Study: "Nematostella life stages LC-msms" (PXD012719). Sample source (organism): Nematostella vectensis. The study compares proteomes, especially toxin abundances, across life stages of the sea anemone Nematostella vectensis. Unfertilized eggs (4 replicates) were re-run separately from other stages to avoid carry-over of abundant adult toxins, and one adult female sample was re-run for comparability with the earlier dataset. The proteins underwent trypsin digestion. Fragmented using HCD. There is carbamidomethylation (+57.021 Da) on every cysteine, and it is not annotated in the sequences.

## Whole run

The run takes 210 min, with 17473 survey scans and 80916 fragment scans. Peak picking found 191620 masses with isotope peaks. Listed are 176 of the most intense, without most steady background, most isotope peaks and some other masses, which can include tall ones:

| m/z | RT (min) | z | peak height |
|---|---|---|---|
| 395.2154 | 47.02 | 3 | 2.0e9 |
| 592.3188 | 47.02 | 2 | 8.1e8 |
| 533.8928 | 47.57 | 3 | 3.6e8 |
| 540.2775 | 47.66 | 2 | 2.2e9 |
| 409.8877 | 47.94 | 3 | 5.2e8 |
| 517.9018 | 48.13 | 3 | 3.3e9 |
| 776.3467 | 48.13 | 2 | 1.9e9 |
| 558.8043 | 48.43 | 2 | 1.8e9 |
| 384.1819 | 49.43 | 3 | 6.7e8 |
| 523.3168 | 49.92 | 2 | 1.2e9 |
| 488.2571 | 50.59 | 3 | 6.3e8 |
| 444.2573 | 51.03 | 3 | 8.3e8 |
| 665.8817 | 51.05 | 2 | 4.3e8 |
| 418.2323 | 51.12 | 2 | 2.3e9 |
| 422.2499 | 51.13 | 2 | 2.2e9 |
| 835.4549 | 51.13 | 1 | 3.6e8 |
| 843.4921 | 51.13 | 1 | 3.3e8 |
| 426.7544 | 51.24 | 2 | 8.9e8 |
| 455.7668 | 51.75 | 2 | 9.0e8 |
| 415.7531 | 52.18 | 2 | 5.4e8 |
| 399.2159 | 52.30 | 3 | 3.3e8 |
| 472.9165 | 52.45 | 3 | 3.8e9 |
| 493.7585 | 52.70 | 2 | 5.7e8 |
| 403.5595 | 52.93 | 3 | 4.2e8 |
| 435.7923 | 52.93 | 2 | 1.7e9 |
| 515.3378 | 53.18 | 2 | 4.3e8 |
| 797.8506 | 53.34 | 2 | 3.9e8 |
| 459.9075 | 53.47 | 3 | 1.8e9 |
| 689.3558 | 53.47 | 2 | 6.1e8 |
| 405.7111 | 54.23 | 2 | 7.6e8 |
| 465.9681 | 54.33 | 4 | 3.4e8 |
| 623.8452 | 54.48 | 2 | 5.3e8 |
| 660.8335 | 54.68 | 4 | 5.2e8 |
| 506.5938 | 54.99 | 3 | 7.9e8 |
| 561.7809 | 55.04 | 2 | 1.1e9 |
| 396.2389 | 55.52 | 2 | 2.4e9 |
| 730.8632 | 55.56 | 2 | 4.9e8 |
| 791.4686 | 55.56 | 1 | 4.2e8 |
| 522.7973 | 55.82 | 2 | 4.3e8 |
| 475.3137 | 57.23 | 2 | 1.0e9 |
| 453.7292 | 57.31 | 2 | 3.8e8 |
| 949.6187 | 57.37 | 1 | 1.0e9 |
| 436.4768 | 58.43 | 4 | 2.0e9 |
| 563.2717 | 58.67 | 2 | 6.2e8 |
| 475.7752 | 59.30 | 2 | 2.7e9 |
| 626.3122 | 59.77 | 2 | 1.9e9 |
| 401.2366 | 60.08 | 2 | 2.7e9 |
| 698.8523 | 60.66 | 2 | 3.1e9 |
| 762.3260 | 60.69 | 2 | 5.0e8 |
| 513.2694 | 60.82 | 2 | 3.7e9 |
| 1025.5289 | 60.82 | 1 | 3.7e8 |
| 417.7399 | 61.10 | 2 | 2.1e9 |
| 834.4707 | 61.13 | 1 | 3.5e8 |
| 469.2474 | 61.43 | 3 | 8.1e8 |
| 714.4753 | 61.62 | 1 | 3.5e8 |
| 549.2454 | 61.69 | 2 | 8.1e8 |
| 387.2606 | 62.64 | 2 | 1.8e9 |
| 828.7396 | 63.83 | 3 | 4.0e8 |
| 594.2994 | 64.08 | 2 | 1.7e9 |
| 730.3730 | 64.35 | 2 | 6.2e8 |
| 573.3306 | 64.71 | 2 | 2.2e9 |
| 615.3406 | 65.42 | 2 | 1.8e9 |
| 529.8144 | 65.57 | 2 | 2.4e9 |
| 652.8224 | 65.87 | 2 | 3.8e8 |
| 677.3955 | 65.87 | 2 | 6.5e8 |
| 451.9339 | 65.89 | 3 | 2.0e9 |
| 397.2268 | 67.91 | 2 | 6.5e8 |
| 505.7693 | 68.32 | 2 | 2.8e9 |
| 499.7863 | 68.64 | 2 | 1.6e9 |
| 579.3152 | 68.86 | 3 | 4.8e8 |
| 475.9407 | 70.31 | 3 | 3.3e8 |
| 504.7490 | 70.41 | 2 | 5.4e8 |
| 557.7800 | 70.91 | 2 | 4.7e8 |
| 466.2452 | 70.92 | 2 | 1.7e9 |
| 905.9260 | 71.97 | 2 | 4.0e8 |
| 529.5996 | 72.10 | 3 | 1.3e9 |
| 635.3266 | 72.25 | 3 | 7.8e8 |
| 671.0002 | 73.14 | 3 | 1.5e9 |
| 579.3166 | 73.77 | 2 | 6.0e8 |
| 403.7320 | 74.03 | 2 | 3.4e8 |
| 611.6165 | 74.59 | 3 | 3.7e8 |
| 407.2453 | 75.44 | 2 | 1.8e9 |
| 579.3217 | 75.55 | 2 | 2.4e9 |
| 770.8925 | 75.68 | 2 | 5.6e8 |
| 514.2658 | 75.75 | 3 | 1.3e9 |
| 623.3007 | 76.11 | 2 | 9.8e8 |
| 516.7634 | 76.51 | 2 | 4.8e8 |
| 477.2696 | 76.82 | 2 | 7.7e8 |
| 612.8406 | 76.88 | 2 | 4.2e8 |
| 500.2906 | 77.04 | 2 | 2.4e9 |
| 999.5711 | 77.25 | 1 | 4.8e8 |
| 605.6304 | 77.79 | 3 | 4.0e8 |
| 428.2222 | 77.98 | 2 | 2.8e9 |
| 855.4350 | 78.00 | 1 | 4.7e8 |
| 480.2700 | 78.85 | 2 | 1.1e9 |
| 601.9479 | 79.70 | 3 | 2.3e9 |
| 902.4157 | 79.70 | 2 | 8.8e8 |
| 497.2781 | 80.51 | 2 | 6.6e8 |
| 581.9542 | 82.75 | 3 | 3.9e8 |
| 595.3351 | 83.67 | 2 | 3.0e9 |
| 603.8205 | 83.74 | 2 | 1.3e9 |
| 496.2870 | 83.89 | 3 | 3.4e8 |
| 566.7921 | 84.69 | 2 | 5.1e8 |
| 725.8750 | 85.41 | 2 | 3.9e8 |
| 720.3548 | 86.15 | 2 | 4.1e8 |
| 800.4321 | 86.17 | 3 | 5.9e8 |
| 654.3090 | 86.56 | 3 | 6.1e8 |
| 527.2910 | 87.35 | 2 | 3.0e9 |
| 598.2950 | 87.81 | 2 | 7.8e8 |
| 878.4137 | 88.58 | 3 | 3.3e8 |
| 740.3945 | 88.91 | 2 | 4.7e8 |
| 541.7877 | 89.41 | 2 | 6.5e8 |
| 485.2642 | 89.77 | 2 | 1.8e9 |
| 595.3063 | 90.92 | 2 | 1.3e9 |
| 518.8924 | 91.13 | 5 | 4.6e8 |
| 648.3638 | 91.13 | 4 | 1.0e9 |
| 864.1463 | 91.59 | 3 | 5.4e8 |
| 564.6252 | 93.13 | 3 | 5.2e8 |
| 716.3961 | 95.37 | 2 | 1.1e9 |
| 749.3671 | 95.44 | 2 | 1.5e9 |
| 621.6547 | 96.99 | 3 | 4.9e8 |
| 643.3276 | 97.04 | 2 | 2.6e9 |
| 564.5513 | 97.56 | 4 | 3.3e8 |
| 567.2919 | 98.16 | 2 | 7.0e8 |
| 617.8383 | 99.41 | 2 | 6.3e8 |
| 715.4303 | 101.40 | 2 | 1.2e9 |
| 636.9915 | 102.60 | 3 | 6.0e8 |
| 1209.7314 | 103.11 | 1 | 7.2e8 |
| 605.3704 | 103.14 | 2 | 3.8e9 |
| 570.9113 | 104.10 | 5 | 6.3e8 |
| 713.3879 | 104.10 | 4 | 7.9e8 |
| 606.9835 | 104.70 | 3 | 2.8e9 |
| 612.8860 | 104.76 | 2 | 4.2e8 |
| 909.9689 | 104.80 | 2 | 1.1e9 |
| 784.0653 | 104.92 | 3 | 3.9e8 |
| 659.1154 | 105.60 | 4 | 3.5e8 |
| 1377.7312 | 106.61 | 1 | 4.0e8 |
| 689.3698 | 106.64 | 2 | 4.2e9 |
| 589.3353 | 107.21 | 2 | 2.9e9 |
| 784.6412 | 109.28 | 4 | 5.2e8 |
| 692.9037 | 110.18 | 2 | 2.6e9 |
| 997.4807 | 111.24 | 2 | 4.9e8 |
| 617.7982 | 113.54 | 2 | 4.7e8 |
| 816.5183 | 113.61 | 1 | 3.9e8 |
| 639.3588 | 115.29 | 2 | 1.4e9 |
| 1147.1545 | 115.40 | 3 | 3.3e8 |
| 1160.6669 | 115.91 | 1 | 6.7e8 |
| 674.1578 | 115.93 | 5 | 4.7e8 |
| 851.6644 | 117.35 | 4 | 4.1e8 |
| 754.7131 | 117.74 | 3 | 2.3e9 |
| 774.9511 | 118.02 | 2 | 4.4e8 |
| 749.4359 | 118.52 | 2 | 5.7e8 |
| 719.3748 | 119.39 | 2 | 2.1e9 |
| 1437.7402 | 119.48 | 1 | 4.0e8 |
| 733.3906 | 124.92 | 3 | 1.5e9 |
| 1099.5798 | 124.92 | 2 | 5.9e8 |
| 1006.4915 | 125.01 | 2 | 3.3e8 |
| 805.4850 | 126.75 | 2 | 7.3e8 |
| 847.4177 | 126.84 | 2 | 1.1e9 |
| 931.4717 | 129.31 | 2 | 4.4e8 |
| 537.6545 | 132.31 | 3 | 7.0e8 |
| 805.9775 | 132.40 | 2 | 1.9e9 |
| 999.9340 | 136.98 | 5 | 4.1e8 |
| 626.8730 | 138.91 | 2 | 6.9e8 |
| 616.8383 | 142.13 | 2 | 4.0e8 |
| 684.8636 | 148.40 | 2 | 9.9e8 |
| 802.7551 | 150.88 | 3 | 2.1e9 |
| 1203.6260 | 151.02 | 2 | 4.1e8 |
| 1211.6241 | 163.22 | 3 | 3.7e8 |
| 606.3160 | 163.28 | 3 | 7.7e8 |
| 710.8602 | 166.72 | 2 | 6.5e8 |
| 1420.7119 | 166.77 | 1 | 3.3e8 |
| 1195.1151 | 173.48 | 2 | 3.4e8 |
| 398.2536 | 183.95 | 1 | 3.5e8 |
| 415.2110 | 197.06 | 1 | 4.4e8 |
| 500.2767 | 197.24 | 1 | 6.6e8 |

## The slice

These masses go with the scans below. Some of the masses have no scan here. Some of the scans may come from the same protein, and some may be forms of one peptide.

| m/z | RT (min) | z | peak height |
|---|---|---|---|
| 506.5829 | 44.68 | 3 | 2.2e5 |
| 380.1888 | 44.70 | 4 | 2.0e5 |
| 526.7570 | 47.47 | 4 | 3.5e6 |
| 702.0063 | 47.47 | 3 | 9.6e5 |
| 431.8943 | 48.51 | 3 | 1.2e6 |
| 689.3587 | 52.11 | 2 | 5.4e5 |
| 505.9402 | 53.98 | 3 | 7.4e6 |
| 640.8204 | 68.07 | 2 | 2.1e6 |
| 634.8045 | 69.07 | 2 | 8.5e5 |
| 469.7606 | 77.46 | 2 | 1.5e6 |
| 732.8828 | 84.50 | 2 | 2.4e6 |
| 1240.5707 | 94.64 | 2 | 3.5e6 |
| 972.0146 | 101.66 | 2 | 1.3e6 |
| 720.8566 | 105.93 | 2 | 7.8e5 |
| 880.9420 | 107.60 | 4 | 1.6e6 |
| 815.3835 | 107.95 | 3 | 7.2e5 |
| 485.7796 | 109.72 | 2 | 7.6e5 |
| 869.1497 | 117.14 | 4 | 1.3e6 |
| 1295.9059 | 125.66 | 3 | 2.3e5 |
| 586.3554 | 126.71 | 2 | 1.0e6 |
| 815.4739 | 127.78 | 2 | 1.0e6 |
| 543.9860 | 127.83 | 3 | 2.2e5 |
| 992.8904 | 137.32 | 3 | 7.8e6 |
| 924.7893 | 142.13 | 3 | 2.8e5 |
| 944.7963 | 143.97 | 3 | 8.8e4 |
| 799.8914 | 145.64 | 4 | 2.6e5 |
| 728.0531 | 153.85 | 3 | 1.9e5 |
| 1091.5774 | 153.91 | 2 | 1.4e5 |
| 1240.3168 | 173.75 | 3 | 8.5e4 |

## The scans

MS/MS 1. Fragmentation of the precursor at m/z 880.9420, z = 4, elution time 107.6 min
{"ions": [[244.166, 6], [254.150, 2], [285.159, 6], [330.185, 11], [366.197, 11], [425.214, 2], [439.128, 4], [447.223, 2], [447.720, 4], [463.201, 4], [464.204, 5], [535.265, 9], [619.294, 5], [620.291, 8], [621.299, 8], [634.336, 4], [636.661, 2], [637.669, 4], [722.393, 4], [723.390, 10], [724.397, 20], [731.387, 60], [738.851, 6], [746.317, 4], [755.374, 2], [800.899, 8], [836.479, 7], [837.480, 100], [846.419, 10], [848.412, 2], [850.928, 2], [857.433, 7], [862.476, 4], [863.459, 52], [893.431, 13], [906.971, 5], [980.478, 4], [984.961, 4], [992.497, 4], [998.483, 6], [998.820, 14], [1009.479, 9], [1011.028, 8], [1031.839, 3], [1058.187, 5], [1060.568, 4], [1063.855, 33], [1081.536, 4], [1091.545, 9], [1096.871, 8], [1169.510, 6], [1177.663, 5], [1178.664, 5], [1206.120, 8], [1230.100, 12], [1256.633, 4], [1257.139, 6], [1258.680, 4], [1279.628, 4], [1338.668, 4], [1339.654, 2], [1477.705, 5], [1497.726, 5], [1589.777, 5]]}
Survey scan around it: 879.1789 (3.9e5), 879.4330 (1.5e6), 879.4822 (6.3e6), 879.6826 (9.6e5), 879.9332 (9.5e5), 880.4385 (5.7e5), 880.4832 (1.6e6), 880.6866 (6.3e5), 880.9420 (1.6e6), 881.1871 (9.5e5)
Candidates, best first:
- MVVPVGCTYTPLKDRPDLPPICYDPVLCSR isolated at M+2 | strong
Matched peaks:
mz,ion
535.265,y4
634.336,y5
731.387,y6
366.197,y6++
846.419,y7
1009.479,y8
1169.510,y9
738.851,y12++
1589.777,y13
1206.120,y20++
1256.633,y21++
998.483,y25+++
1063.855,y27+++
1096.871,y28+++
330.185,b3
850.928,b15-NH3++
254.150,int(PVG)
439.128,int(CYD)
746.317,int(PPICYD)
998.820,y25+++ M+1
1257.139,y21++ M+1

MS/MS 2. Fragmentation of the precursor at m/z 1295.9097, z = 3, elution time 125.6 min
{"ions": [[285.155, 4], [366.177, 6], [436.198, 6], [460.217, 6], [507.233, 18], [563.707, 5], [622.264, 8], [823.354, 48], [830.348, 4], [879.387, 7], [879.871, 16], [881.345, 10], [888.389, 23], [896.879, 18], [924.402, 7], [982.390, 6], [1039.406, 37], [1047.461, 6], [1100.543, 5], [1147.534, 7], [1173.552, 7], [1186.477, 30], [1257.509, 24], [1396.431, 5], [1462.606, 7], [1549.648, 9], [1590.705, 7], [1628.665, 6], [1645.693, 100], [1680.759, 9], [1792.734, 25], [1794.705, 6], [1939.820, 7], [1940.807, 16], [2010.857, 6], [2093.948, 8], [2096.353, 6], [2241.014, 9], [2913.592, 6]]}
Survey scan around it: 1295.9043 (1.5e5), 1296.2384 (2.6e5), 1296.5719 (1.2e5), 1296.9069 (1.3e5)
Candidates, best first:
- GGTCVQTFTGHESDINAVAFFPSGFAFGTGSDDATCR isolated at M+1 | strong
Matched peaks:
mz,ion
436.198,y3
507.233,y4
622.264,y5
881.345,y8
982.390,y9
1039.406,y10
1186.477,y11
1257.509,y12
1645.693,y16
823.354,y16++
1792.734,y17
896.879,y17++
1939.820,y18
2010.857,y19
1590.705,b15
888.389,b17++
1628.665,y16-NH3
879.387,b17-H2O++
879.871,b17-NH3++
1680.759,b33-H2O++
285.155,int(NAV)
460.217,int(PSGFA)
1940.807,y18 M+1

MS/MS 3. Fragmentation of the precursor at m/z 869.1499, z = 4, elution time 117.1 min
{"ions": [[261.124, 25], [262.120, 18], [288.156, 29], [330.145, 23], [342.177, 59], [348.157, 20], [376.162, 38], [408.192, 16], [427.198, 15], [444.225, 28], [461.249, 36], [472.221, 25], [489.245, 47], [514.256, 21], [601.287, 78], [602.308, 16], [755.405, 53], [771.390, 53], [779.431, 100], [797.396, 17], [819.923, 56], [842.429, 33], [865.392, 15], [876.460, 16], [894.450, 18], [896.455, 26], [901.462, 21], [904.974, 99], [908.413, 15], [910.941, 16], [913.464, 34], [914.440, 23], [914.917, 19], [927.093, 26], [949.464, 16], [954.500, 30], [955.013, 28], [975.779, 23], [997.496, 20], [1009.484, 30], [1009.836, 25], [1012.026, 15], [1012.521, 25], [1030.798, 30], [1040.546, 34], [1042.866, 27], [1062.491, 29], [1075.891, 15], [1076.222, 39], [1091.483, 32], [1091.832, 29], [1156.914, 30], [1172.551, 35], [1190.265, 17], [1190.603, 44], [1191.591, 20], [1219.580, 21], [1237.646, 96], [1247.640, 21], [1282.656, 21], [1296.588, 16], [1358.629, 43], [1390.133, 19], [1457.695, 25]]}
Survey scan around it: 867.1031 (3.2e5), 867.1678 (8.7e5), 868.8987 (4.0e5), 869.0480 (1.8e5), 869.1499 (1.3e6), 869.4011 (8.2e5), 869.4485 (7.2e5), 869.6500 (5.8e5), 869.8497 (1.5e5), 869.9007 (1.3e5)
Candidates, best first:
- SLSPYFWYSDHVGN[Deamidated]PHQVWYDDPSSLTFK | very weak
- SLSPYFWYSDHVGNPHQ[Deamidated]VWYDDPSSLTFK | very weak
- SLSPYFWYSDHVGNPHQVWYDDPSSLTFK isolated at M+1 | very weak
Matched peaks (first sequence):
mz,ion
779.431,y7
894.450,y8
1009.484,y9
1172.551,y10
1358.629,y11
1457.695,y12
1390.133,y23++
927.093,y23+++
1091.832,y27+++
288.156,b3

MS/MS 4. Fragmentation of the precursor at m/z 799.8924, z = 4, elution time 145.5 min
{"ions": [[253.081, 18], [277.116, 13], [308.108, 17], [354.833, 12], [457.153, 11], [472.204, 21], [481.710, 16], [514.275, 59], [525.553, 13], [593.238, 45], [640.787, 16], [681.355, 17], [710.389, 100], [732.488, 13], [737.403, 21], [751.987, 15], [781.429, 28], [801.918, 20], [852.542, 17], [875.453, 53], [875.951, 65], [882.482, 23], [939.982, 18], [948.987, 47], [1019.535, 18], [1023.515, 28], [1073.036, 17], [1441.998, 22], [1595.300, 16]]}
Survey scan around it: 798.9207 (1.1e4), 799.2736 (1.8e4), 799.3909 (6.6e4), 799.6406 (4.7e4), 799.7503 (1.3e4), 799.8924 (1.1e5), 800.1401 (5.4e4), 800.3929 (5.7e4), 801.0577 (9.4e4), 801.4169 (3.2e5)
Candidates, best first:
- FCGLDPSTTATFFFEIVNQHTAPVPQGGR isolated at M+2 | strong
Matched peaks:
mz,ion
514.275,y5
710.389,y7
781.429,y8
882.482,y9
1019.535,y10
737.403,y14++
801.918,y15++
875.453,y16++
948.987,y17++
1073.036,y19++
308.108,b2
593.238,b5
939.982,y17-H2O++
277.116,int(FE)
875.951,y16++ M+1

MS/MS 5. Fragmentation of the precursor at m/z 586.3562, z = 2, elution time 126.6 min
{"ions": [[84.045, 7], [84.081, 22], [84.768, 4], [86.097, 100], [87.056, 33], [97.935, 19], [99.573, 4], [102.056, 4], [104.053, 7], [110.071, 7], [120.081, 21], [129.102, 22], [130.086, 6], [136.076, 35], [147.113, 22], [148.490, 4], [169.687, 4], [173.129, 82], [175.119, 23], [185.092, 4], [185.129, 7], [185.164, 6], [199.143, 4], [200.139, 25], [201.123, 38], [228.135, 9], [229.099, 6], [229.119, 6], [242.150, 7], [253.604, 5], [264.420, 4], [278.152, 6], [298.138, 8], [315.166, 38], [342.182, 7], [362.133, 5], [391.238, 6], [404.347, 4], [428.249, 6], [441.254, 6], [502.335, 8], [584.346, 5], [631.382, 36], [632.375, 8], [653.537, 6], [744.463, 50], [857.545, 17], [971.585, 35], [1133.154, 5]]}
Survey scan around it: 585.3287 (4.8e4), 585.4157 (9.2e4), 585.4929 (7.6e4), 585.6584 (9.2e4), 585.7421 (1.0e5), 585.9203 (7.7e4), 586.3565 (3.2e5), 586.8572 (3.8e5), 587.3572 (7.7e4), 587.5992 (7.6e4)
Candidates, best first:
- SLNLIETLLR | very strong
Matched peaks:
mz,ion
175.119,y1
502.335,y4
631.382,y5
744.463,y6
857.545,y7
971.585,y8
201.123,b2
315.166,b3
428.249,b4
298.138,b3-NH3
173.129,a2
200.139,int(LN-CO)
228.135,int(LN)
84.045,immonium E-H2O
86.097,immonium L/I
87.056,immonium N
102.056,immonium E

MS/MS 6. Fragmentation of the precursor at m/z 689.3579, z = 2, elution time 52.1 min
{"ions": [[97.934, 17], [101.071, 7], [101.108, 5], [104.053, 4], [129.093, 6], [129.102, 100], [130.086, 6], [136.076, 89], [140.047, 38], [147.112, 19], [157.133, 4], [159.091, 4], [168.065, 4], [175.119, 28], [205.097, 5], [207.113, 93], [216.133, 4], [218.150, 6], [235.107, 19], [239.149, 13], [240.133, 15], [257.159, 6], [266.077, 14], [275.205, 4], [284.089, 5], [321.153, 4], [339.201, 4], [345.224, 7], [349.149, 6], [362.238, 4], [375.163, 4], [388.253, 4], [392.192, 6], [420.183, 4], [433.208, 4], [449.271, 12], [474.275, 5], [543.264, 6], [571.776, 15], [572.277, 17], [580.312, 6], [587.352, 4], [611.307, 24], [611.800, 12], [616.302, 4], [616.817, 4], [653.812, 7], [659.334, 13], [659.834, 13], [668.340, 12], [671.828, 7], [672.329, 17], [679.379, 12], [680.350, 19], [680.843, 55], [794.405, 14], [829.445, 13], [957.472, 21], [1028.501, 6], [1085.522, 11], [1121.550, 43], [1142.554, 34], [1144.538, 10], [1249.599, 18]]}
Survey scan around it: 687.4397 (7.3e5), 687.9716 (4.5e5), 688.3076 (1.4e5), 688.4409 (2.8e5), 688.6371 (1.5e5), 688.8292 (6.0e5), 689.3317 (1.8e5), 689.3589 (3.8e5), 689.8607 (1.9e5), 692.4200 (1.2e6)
Candidates, best first:
- KQYENQLEGLR | very strong
Matched peaks:
mz,ion
175.119,y1
345.224,y3
474.275,y4
587.352,y5
829.445,y7
1121.550,y9
1249.599,y10
257.159,b2
616.302,y10-H2O++
239.149,b2-H2O
240.133,b2-NH3
101.108,a1
680.350,parent-H2O++
680.843,parent-NH3++
101.071,immonium Q
136.076,immonium Y

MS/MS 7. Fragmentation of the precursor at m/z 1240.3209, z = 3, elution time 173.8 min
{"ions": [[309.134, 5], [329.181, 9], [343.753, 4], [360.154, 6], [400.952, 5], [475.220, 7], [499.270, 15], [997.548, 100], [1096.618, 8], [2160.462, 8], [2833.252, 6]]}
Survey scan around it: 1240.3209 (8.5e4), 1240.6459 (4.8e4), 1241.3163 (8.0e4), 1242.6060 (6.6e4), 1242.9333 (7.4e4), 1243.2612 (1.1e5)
Candidates, best first:
- SIQLPAETVSTMLSCLQVYLATSQVPPGMVEVIR isolated at M+1 | weak
Matched peaks:
mz,ion
997.548,y9
499.270,y9++
1096.618,y10
329.181,b3

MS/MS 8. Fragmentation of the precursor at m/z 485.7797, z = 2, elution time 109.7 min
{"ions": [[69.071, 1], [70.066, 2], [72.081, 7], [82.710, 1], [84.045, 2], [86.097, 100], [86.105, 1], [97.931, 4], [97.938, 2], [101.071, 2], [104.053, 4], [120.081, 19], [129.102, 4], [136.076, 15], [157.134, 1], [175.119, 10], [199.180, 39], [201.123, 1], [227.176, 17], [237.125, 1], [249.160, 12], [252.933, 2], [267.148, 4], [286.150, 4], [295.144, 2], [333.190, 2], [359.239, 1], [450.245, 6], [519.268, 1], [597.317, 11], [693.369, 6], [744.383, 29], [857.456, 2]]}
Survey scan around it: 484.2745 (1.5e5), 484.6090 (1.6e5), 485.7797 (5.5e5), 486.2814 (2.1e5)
Candidates, best first:
- ILFFFQR | very strong
Matched peaks:
mz,ion
175.119,y1
450.245,y3
597.317,y4
744.383,y5
227.176,b2
286.150,y2-NH3
199.180,a2
267.148,int(FF-CO)
295.144,int(FF)
84.045,immonium Q-NH3
86.097,immonium L/I
101.071,immonium Q
120.081,immonium F

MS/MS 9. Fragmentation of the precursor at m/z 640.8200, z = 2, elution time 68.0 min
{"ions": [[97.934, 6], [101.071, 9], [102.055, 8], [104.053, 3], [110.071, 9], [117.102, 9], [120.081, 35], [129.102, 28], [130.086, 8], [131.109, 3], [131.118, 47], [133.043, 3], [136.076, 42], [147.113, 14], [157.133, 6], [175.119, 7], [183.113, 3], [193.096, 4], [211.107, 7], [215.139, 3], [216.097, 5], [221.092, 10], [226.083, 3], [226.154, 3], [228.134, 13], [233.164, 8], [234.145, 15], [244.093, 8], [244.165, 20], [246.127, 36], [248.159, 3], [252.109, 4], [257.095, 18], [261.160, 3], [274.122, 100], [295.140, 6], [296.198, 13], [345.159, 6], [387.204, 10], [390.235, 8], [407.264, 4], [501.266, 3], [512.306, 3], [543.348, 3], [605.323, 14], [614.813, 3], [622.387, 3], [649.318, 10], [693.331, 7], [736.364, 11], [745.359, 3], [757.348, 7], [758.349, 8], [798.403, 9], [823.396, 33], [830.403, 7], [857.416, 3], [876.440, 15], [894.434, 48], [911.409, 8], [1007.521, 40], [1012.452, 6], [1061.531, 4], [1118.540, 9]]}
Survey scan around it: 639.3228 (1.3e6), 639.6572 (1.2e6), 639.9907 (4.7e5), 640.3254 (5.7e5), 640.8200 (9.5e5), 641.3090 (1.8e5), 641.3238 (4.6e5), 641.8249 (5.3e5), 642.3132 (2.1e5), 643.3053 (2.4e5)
Candidates, best first:
- LCIASMSQGVSK | very strong
Matched peaks:
mz,ion
147.113,y1
234.145,y2
390.235,y4
605.323,y6
736.364,y7
823.396,y8
894.434,y9
1007.521,y10
274.122,b2
387.204,b3
129.102,y1-H2O
130.086,y1-NH3
501.266,y5-NH3
246.127,a2
216.097,int(SQ)
345.159,int(CIA)
101.071,immonium Q
104.053,immonium M
133.043,immonium C(cam)

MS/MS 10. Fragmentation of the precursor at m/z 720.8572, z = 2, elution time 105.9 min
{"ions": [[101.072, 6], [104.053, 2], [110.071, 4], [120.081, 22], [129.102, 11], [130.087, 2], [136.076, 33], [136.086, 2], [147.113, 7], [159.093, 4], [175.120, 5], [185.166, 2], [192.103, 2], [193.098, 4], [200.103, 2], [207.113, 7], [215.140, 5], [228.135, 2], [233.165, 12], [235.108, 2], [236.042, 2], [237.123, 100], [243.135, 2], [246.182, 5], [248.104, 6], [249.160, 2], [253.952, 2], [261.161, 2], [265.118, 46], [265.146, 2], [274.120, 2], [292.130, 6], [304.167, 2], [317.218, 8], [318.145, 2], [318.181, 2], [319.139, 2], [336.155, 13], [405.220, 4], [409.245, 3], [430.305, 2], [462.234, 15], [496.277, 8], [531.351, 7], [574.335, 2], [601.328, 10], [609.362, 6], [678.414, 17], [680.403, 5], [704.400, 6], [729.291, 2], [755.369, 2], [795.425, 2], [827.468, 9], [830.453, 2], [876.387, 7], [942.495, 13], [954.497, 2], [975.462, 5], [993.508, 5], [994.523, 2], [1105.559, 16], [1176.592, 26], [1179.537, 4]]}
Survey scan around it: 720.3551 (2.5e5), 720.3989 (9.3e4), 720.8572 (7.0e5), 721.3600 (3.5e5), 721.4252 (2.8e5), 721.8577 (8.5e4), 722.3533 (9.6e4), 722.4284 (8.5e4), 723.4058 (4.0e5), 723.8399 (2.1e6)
Candidates, best first:
- TYAYDFALSYVK | very strong
Matched peaks:
mz,ion
147.113,y1
246.182,y2
409.245,y3
496.277,y4
609.362,y5
680.403,y6
827.468,y7
942.495,y8
1105.559,y9
1176.592,y10
265.118,b2
336.155,b3
129.102,y1-H2O
130.087,y1-NH3
318.145,b3-H2O
237.123,a2
207.113,int(YA-CO)
235.108,int(YA)
120.081,immonium F
136.076,immonium Y

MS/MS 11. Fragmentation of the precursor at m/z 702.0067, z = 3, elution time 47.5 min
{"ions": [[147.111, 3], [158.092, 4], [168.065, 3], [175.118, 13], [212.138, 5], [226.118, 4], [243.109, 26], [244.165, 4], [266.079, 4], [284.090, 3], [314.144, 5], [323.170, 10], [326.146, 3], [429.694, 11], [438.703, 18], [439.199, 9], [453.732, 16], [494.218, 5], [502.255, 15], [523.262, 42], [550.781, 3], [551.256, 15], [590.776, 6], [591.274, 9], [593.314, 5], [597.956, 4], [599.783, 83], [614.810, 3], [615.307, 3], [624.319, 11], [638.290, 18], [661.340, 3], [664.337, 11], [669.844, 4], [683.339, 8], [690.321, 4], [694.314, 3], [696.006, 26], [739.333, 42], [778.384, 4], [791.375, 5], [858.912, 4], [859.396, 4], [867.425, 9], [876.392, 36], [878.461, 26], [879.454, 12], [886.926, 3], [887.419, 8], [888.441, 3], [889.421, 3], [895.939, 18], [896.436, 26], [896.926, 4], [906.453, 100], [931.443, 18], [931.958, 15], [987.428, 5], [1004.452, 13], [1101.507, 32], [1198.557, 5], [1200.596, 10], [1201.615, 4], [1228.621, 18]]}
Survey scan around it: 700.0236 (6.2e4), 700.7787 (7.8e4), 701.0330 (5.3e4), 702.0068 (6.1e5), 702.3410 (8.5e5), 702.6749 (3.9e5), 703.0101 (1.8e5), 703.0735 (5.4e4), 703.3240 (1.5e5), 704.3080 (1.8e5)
Candidates, best first:
- GGQAGPRPGQPPQHTDSFNR | very strong
Matched peaks:
mz,ion
175.118,y1
523.262,y4
638.290,y5
739.333,y6
876.392,y7
438.703,y7++
1004.452,y8
1101.507,y9
551.256,y9++
1198.557,y10
599.783,y10++
867.425,y15++
895.939,y16++
931.443,y17++
243.109,b3
314.144,b4
624.319,b7
778.384,b9
906.453,b10
453.732,b10++
502.255,b11++
550.781,b12++
1228.621,b13
614.810,b13++
683.339,b14++
791.375,b16++
158.092,y1-NH3
429.694,y7-H2O++
987.428,y8-NH3
494.218,y8-NH3++
590.776,y10-H2O++
591.274,y10-NH3++
858.912,y15-NH3++
886.926,y16-H2O++
887.419,y16-NH3++
888.441,b10-H2O
889.421,b10-NH3
878.461,a10
696.006,parent-H2O+++
226.118,int(QP)
323.170,int(QPP)
615.307,b13++ M+1
896.436,y16++ M+1

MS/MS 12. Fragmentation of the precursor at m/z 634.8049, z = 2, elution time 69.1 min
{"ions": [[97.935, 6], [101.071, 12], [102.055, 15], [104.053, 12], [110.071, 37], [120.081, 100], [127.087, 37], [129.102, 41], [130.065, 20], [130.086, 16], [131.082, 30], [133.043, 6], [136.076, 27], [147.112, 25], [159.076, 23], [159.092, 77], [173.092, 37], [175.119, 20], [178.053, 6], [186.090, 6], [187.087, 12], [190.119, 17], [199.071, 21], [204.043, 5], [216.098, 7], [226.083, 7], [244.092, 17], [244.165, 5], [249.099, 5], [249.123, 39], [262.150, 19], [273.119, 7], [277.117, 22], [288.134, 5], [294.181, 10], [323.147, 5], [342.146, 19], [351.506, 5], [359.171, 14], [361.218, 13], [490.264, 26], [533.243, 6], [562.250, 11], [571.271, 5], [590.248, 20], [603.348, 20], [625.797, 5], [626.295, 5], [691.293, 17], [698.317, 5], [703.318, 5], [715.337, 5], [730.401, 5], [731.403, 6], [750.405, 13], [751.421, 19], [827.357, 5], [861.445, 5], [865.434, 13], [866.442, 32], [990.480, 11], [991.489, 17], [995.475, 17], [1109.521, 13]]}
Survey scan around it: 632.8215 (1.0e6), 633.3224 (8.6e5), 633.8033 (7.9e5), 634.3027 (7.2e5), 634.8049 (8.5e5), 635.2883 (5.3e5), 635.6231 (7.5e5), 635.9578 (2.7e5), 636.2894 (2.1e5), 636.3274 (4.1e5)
Candidates, best first:
- SANEDFIEVSR isolated at M+2 | very strong
Matched peaks:
mz,ion
175.119,y1
262.150,y2
361.218,y3
490.264,y4
603.348,y5
750.405,y6
865.434,y7
159.076,b2
273.119,b3
131.082,a2
102.055,immonium E
120.081,immonium F
866.442,y7 M+1

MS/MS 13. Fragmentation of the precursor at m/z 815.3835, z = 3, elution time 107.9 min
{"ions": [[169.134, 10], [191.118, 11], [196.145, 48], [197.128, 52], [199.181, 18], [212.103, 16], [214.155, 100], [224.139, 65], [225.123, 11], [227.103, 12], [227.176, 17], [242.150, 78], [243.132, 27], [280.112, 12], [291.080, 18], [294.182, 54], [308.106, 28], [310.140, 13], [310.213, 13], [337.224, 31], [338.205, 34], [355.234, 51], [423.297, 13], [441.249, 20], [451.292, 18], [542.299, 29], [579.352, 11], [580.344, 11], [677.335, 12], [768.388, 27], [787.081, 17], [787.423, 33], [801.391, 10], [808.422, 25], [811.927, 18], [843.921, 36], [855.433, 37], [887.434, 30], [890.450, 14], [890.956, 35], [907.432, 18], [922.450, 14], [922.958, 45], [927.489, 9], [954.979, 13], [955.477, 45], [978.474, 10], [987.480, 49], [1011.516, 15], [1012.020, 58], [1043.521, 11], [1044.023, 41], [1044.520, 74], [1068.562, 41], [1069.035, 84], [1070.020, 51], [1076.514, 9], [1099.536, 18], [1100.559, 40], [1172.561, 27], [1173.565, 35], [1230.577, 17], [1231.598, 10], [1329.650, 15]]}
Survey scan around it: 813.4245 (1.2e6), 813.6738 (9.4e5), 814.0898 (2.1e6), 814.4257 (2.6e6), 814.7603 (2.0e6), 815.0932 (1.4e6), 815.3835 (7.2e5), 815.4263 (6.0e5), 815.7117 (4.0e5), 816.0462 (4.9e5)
Candidates, best first:
- FCPNLTGGHMVMGDSFNTALFK | strong
Matched peaks:
mz,ion
294.182,y2
579.352,y5
927.489,y8
1099.536,y10
1230.577,y11
1329.650,y12
308.106,b2
280.112,a2

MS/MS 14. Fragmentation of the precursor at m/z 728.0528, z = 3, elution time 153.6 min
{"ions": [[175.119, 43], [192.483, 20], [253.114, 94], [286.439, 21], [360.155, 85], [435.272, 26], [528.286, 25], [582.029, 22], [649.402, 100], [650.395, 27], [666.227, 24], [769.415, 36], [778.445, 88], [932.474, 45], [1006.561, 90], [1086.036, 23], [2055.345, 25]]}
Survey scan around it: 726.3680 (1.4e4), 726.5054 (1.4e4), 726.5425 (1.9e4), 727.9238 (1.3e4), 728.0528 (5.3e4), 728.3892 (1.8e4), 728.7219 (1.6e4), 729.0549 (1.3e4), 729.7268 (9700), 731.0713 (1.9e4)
Candidates, best first:
- APTSGIIEYPFDLETIIFR | strong
Matched peaks:
mz,ion
175.119,y1
435.272,y3
649.402,y5
778.445,y6
1006.561,y8
769.415,b8
932.474,b9
360.155,int(PFD)

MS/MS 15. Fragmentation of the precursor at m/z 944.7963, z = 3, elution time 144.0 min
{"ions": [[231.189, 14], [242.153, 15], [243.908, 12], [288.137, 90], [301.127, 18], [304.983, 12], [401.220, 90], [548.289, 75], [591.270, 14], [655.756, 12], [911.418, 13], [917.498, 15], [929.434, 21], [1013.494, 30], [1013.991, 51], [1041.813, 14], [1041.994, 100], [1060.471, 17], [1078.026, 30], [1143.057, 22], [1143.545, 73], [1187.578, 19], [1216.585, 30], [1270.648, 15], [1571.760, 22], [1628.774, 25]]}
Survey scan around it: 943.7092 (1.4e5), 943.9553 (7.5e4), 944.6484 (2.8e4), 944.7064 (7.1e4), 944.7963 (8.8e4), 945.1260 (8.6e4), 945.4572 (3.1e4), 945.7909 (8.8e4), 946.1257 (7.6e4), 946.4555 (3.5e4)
Candidates, best first:
- [Carbamyl]-IMLFMAGPATQGPGMVADNELKNPMR | weak
Matched peaks:
mz,ion
1187.578,y10
1571.760,y14
1628.774,y15
1013.494,y19++
1041.994,y20++
1143.057,y22++
1216.585,y23++
288.137,b2
401.220,b3
548.289,b4
1013.991,y19++ M+1

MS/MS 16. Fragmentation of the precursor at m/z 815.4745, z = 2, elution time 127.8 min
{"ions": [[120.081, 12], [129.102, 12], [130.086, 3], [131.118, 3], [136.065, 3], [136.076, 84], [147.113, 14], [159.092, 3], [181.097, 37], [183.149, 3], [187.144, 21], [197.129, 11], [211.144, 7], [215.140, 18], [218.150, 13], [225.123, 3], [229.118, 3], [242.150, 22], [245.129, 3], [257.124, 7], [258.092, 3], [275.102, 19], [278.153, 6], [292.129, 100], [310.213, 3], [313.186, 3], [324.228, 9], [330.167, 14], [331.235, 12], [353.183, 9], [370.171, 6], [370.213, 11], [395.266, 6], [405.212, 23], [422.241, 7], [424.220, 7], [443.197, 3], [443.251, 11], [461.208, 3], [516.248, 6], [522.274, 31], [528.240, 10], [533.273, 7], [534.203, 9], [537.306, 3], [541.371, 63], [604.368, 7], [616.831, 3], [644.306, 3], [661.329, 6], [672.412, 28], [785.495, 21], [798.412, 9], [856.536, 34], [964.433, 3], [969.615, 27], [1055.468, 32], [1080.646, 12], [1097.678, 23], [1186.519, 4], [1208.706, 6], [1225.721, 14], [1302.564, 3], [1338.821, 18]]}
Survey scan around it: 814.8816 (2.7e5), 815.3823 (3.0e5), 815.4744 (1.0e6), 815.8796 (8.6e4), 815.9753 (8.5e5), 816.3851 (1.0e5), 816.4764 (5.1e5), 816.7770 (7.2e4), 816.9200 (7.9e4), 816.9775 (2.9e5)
Candidates, best first:
- YQLQQLALMPLLAK | very strong
Matched peaks:
mz,ion
147.113,y1
218.150,y2
331.235,y3
541.371,y5
672.412,y6
785.495,y7
856.536,y8
969.615,y9
1097.678,y10
1225.721,y11
1338.821,y12
292.129,b2
405.212,b3
533.273,b4
661.329,b5
129.102,y1-H2O
130.086,y1-NH3
1080.646,y10-NH3
1208.706,y11-NH3
275.102,b2-NH3
516.248,b4-NH3
644.306,b5-NH3
183.149,int(PL-CO)
211.144,int(PL)
242.150,int(QL)
257.124,int(QQ)
313.186,int(QLA)
324.228,int(PLL)
395.266,int(PLLA)
136.076,immonium Y

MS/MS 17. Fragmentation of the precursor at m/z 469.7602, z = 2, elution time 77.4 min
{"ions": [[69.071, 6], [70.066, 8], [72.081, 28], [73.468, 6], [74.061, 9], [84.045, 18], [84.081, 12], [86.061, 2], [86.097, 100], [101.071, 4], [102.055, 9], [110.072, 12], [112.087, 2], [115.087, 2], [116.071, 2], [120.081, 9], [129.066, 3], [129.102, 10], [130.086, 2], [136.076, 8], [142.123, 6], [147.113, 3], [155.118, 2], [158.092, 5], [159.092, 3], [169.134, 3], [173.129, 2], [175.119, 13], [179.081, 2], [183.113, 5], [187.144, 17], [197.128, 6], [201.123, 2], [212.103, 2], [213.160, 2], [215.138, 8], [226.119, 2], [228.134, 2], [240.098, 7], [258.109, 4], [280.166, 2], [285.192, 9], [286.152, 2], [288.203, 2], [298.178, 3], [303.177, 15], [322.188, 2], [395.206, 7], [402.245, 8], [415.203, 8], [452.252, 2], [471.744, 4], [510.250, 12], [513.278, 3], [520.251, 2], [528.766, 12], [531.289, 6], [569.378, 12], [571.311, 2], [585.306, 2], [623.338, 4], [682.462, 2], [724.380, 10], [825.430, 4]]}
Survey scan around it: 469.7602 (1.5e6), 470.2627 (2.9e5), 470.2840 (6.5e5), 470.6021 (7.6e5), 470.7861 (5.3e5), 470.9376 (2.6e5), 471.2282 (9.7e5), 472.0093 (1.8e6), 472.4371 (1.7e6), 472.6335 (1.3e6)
Candidates, best first:
- ITTIGMFR | very strong
Matched peaks:
mz,ion
175.119,y1
322.188,y2
510.250,y4
623.338,y5
724.380,y6
825.430,y7
215.138,b2
158.092,y1-NH3
197.128,b2-H2O
298.178,b3-H2O
187.144,a2
74.061,immonium T
86.097,immonium L/I
112.087,immonium R-NH3
120.081,immonium F

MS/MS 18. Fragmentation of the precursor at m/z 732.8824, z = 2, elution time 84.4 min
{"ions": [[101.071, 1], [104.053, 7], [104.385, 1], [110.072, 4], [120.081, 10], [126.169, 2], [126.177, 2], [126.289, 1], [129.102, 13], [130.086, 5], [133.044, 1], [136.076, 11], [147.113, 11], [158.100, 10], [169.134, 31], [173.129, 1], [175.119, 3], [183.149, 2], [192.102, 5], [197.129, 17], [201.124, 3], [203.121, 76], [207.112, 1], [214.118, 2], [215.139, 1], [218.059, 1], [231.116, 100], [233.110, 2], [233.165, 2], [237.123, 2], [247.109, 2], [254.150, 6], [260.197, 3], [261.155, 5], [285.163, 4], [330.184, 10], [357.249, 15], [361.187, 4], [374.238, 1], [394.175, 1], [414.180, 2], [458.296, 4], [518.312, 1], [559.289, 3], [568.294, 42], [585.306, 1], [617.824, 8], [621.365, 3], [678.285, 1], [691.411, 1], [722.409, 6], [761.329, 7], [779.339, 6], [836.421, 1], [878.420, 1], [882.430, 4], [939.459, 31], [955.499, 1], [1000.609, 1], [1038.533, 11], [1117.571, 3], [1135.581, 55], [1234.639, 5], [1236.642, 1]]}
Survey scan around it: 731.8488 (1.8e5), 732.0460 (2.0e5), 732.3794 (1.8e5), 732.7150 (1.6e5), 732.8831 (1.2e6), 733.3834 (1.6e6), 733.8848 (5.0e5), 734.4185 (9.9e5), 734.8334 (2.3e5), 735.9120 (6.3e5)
Candidates, best first:
- MVVPVGCTYTPLK | very strong
Matched peaks:
mz,ion
147.113,y1
260.197,y2
357.249,y3
458.296,y4
621.365,y5
722.409,y6
882.430,y7
939.459,y8
1038.533,y9
1135.581,y10
568.294,y10++
1234.639,y11
617.824,y11++
231.116,b2
330.184,b3
129.102,y1-H2O
130.086,y1-NH3
1117.571,y10-H2O
559.289,y10-H2O++
203.121,a2
169.134,int(VP-CO)
197.129,int(VP)
218.059,int(GC)
254.150,int(PVG)
414.180,int(PVGC)
104.053,immonium M
133.044,immonium C(cam)
136.076,immonium Y

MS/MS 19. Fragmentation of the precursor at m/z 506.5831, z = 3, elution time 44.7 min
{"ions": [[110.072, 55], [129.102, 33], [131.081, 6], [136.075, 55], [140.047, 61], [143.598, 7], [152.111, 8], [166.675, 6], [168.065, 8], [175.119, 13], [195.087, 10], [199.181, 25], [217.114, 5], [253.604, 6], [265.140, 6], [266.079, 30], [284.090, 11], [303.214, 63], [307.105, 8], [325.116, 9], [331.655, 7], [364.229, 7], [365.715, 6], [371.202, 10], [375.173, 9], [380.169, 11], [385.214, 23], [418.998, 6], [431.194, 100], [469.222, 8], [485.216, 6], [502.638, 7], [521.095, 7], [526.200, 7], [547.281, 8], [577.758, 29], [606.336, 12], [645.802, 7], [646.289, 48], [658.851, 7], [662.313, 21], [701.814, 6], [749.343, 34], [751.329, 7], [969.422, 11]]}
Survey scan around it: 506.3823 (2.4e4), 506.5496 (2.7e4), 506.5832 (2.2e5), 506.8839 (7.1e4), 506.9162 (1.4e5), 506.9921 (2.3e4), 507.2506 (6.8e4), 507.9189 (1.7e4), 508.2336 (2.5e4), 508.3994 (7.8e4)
Candidates, best first:
- IIHGQGYSDEDKR | very strong
Matched peaks:
mz,ion
175.119,y1
303.214,y2
152.111,y2++
547.281,y4
662.313,y5
331.655,y5++
749.343,y6
375.173,y6++
969.422,y8
485.216,y8++
577.758,y10++
646.289,y11++
431.194,y11+++
364.229,b3
606.336,b6
143.598,y2-NH3++
265.140,y4-H2O++
199.181,a2
195.087,int(HG)
380.169,int(HGQG)
110.072,immonium H
136.075,immonium Y

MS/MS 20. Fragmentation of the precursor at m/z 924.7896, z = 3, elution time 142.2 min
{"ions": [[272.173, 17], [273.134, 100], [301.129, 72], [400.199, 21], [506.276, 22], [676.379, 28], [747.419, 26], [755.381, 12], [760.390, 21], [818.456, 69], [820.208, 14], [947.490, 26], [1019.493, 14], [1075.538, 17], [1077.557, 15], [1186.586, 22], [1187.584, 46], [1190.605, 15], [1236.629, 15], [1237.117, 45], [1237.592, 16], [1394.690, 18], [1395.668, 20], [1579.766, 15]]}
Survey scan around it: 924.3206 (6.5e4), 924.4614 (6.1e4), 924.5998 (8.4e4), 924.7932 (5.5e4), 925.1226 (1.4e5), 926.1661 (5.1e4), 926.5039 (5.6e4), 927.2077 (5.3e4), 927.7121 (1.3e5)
Candidates, best first:
- NWVDASNVGHIALGFDQEAAAVLMSR isolated at M+1 | strong
Matched peaks:
mz,ion
506.276,y4
676.379,y6
747.419,y7
818.456,y8
947.490,y9
1075.538,y10
1190.605,y11
1394.690,y13
1186.586,y23++
301.129,b2
400.199,b3
273.134,a2

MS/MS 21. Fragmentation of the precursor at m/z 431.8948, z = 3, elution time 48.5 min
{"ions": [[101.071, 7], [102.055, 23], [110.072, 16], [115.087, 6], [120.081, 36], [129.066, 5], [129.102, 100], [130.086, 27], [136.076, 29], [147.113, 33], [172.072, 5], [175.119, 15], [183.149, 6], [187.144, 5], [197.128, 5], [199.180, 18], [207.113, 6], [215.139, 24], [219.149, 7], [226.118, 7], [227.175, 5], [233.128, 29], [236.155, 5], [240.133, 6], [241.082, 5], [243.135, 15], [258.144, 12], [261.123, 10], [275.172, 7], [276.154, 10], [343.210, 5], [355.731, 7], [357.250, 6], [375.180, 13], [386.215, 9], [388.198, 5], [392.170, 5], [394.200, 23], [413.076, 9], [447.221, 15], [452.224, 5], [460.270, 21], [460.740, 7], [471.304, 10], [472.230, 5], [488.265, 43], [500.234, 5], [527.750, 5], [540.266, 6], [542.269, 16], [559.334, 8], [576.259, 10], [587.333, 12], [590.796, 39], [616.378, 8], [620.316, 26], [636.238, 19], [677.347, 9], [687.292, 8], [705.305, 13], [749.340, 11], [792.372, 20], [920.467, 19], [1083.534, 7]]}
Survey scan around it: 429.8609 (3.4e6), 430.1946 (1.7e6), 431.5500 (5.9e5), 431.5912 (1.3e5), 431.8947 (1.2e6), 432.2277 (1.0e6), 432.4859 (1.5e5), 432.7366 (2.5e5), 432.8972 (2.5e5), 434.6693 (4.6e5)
Candidates, best first:
- IPYKDSSNLEK | very strong
Matched peaks:
mz,ion
147.113,y1
276.154,y2
677.347,y6
792.372,y7
920.467,y8
460.740,y8++
1083.534,y9
542.269,y9++
590.796,y10++
394.200,y10+++
129.102,y1-H2O
130.086,y1-NH3
258.144,y2-H2O
452.224,y8-NH3++
183.149,a2
102.055,immonium E
136.076,immonium Y

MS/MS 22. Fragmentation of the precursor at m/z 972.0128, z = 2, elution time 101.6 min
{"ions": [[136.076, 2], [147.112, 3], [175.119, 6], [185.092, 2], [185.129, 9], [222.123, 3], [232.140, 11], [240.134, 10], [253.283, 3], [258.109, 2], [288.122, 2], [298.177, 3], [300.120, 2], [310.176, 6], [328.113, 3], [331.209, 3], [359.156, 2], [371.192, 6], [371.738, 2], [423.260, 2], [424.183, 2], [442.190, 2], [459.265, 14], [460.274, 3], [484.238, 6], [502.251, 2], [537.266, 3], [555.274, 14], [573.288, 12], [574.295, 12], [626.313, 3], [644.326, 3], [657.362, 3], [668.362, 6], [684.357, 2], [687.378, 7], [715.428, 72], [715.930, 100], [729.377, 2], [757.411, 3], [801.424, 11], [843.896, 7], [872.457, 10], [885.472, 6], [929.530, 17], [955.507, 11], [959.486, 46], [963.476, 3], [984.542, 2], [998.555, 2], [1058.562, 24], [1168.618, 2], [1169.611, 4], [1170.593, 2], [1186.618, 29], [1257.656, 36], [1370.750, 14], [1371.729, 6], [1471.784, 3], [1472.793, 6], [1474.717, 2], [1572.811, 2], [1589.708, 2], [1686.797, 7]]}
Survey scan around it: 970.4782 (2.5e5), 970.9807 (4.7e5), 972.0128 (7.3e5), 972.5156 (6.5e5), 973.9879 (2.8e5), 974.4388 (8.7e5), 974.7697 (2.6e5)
Candidates, best first:
- IAADTTLAQVSANIDQVGR | very strong
Matched peaks:
mz,ion
175.119,y1
232.140,y2
331.209,y3
459.265,y4
574.295,y5
687.378,y6
801.424,y7
872.457,y8
959.486,y9
1058.562,y10
1186.618,y11
1257.656,y12
1370.750,y13
1471.784,y14
185.129,b2
371.192,b4
573.288,b6
757.411,b8
885.472,b9
984.542,b10
1168.618,y11-H2O
555.274,b6-H2O
668.362,b7-H2O
258.109,int(AAD)
359.156,int(AADT)
1472.793,y14 M+1

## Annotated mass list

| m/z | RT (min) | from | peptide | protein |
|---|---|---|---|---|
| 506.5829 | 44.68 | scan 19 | IIHGQGYSDEDKR | Guanine nucleotide-binding protein subunit alpha (A7S470) |
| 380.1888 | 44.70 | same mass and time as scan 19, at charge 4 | IIHGQGYSDEDKR | Guanine nucleotide-binding protein subunit alpha (A7S470) |
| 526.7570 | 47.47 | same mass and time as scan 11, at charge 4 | GGQAGPRPGQPPQHTDSFNR | Protein transport protein SEC23 (A7SB00) |
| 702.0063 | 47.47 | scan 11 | GGQAGPRPGQPPQHTDSFNR | Protein transport protein SEC23 (A7SB00) |
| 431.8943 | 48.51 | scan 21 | IPYKDSSNLEK | Guanine nucleotide-binding protein subunit alpha (A7S470) |
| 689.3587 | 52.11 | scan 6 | KQYENQLEGLR | Charged multivesicular body protein 5 (A7RHP5) |
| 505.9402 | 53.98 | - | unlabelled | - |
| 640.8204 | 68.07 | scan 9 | LCIASMSQGVSK | Acyl-coenzyme A oxidase (A7RLE0) |
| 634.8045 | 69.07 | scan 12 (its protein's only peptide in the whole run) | SANEDFIEVSR isolated at M+2 | Cyclic nucleotide-binding domain-containing protein (A7RJW7) (rests on one peptide) |
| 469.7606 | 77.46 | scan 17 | ITTIGMFR | GH18 domain-containing protein (A7SKK4) |
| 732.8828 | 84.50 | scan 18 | MVVPVGCTYTPLK | Protein transport protein SEC23 (A7SB00) |
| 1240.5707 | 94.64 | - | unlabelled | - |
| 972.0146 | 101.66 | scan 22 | IAADTTLAQVSANIDQVGR | Uncharacterized protein (A7S5Z1) |
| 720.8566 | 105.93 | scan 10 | TYAYDFALSYVK | Acyl-coenzyme A oxidase (A7RLE0) |
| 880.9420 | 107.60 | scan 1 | MVVPVGCTYTPLKDRPDLPPICYDPVLCSR isolated at M+2 | Protein transport protein SEC23 (A7SB00) |
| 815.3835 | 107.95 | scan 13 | FCPNLTGGHMVMGDSFNTALFK | Protein transport protein SEC23 (A7SB00) |
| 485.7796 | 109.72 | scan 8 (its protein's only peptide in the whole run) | ILFFFQR | Uncharacterized protein (A7RMR4) (rests on one peptide) |
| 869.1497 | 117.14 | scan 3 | SLSPYFWYSDHVGN[Deamidated]PHQVWYDDPSSLTFK (modification uncertain) | GH18 domain-containing protein (A7SKK4) |
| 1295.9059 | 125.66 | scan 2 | GGTCVQTFTGHESDINAVAFFPSGFAFGTGSDDATCR isolated at M+1 | Uncharacterized protein (A7S5Z1) |
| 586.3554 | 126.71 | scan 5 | SLNLIETLLR | CCR4-NOT transcription complex subunit 1 (A7RRG5) |
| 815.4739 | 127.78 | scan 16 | YQLQQLALMPLLAK | Acyl-coenzyme A oxidase (A7RLE0) |
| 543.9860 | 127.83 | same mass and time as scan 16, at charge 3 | YQLQQLALMPLLAK | Acyl-coenzyme A oxidase (A7RLE0) |
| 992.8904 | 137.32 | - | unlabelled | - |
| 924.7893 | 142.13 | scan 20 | NWVDASNVGHIALGFDQEAAAVLMSR isolated at M+1 | Protein transport protein SEC23 (A7SB00) |
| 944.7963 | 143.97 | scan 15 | [Carbamyl]-IMLFMAGPATQGPGMVADNELKNPMR (only a guess) | Protein transport protein SEC23 (A7SB00), if the peptide is right |
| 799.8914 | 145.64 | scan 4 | FCGLDPSTTATFFFEIVNQHTAPVPQGGR isolated at M+2 | Protein transport protein SEC23 (A7SB00) |
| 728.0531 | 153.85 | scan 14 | APTSGIIEYPFDLETIIFR | Guanine nucleotide-binding protein subunit alpha (A7S470) |
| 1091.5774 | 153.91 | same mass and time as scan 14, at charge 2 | APTSGIIEYPFDLETIIFR | Guanine nucleotide-binding protein subunit alpha (A7S470) |
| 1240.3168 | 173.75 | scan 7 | SIQLPAETVSTMLSCLQVYLATSQVPPGMVEVIR isolated at M+1 (uncertain) | CCR4-NOT transcription complex subunit 1 (A7RRG5), if the peptide is right |

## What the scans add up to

- Scans 1, 4, 11, 13, 18 and 20: 6 peptides of Protein transport protein SEC23 (NEMVEDRAFT_v1g187740, A7SB00). These scans cover residues 34-63, 213-232, 366-387, 452-480 and 506-531 of its 769 residues. Scan 15 may belong here too.
- Scans 2 and 22: 2 peptides of Uncharacterized protein (NEMVEDRAFT_v1g105798, A7S5Z1). These scans cover residues 24-42 and 215-251 of its 340 residues.
- Scans 3 and 17: 2 peptides of GH18 domain-containing protein (NEMVEDRAFT_v1g171613, A7SKK4). These scans cover residues 70-77 and 306-334 of its 389 residues.
- Scans 9, 10 and 16: 3 peptides of Acyl-coenzyme A oxidase (NEMVEDRAFT_v1g86003, A7RLE0). These scans cover residues 272-283 and 312-337 of its 594 residues.
- Scans 14, 19 and 21: 3 peptides of Guanine nucleotide-binding protein subunit alpha (NEMVEDRAFT_v1g242737, A7S470). These scans cover residues 55-67, 93-103 and 178-196 of its 353 residues.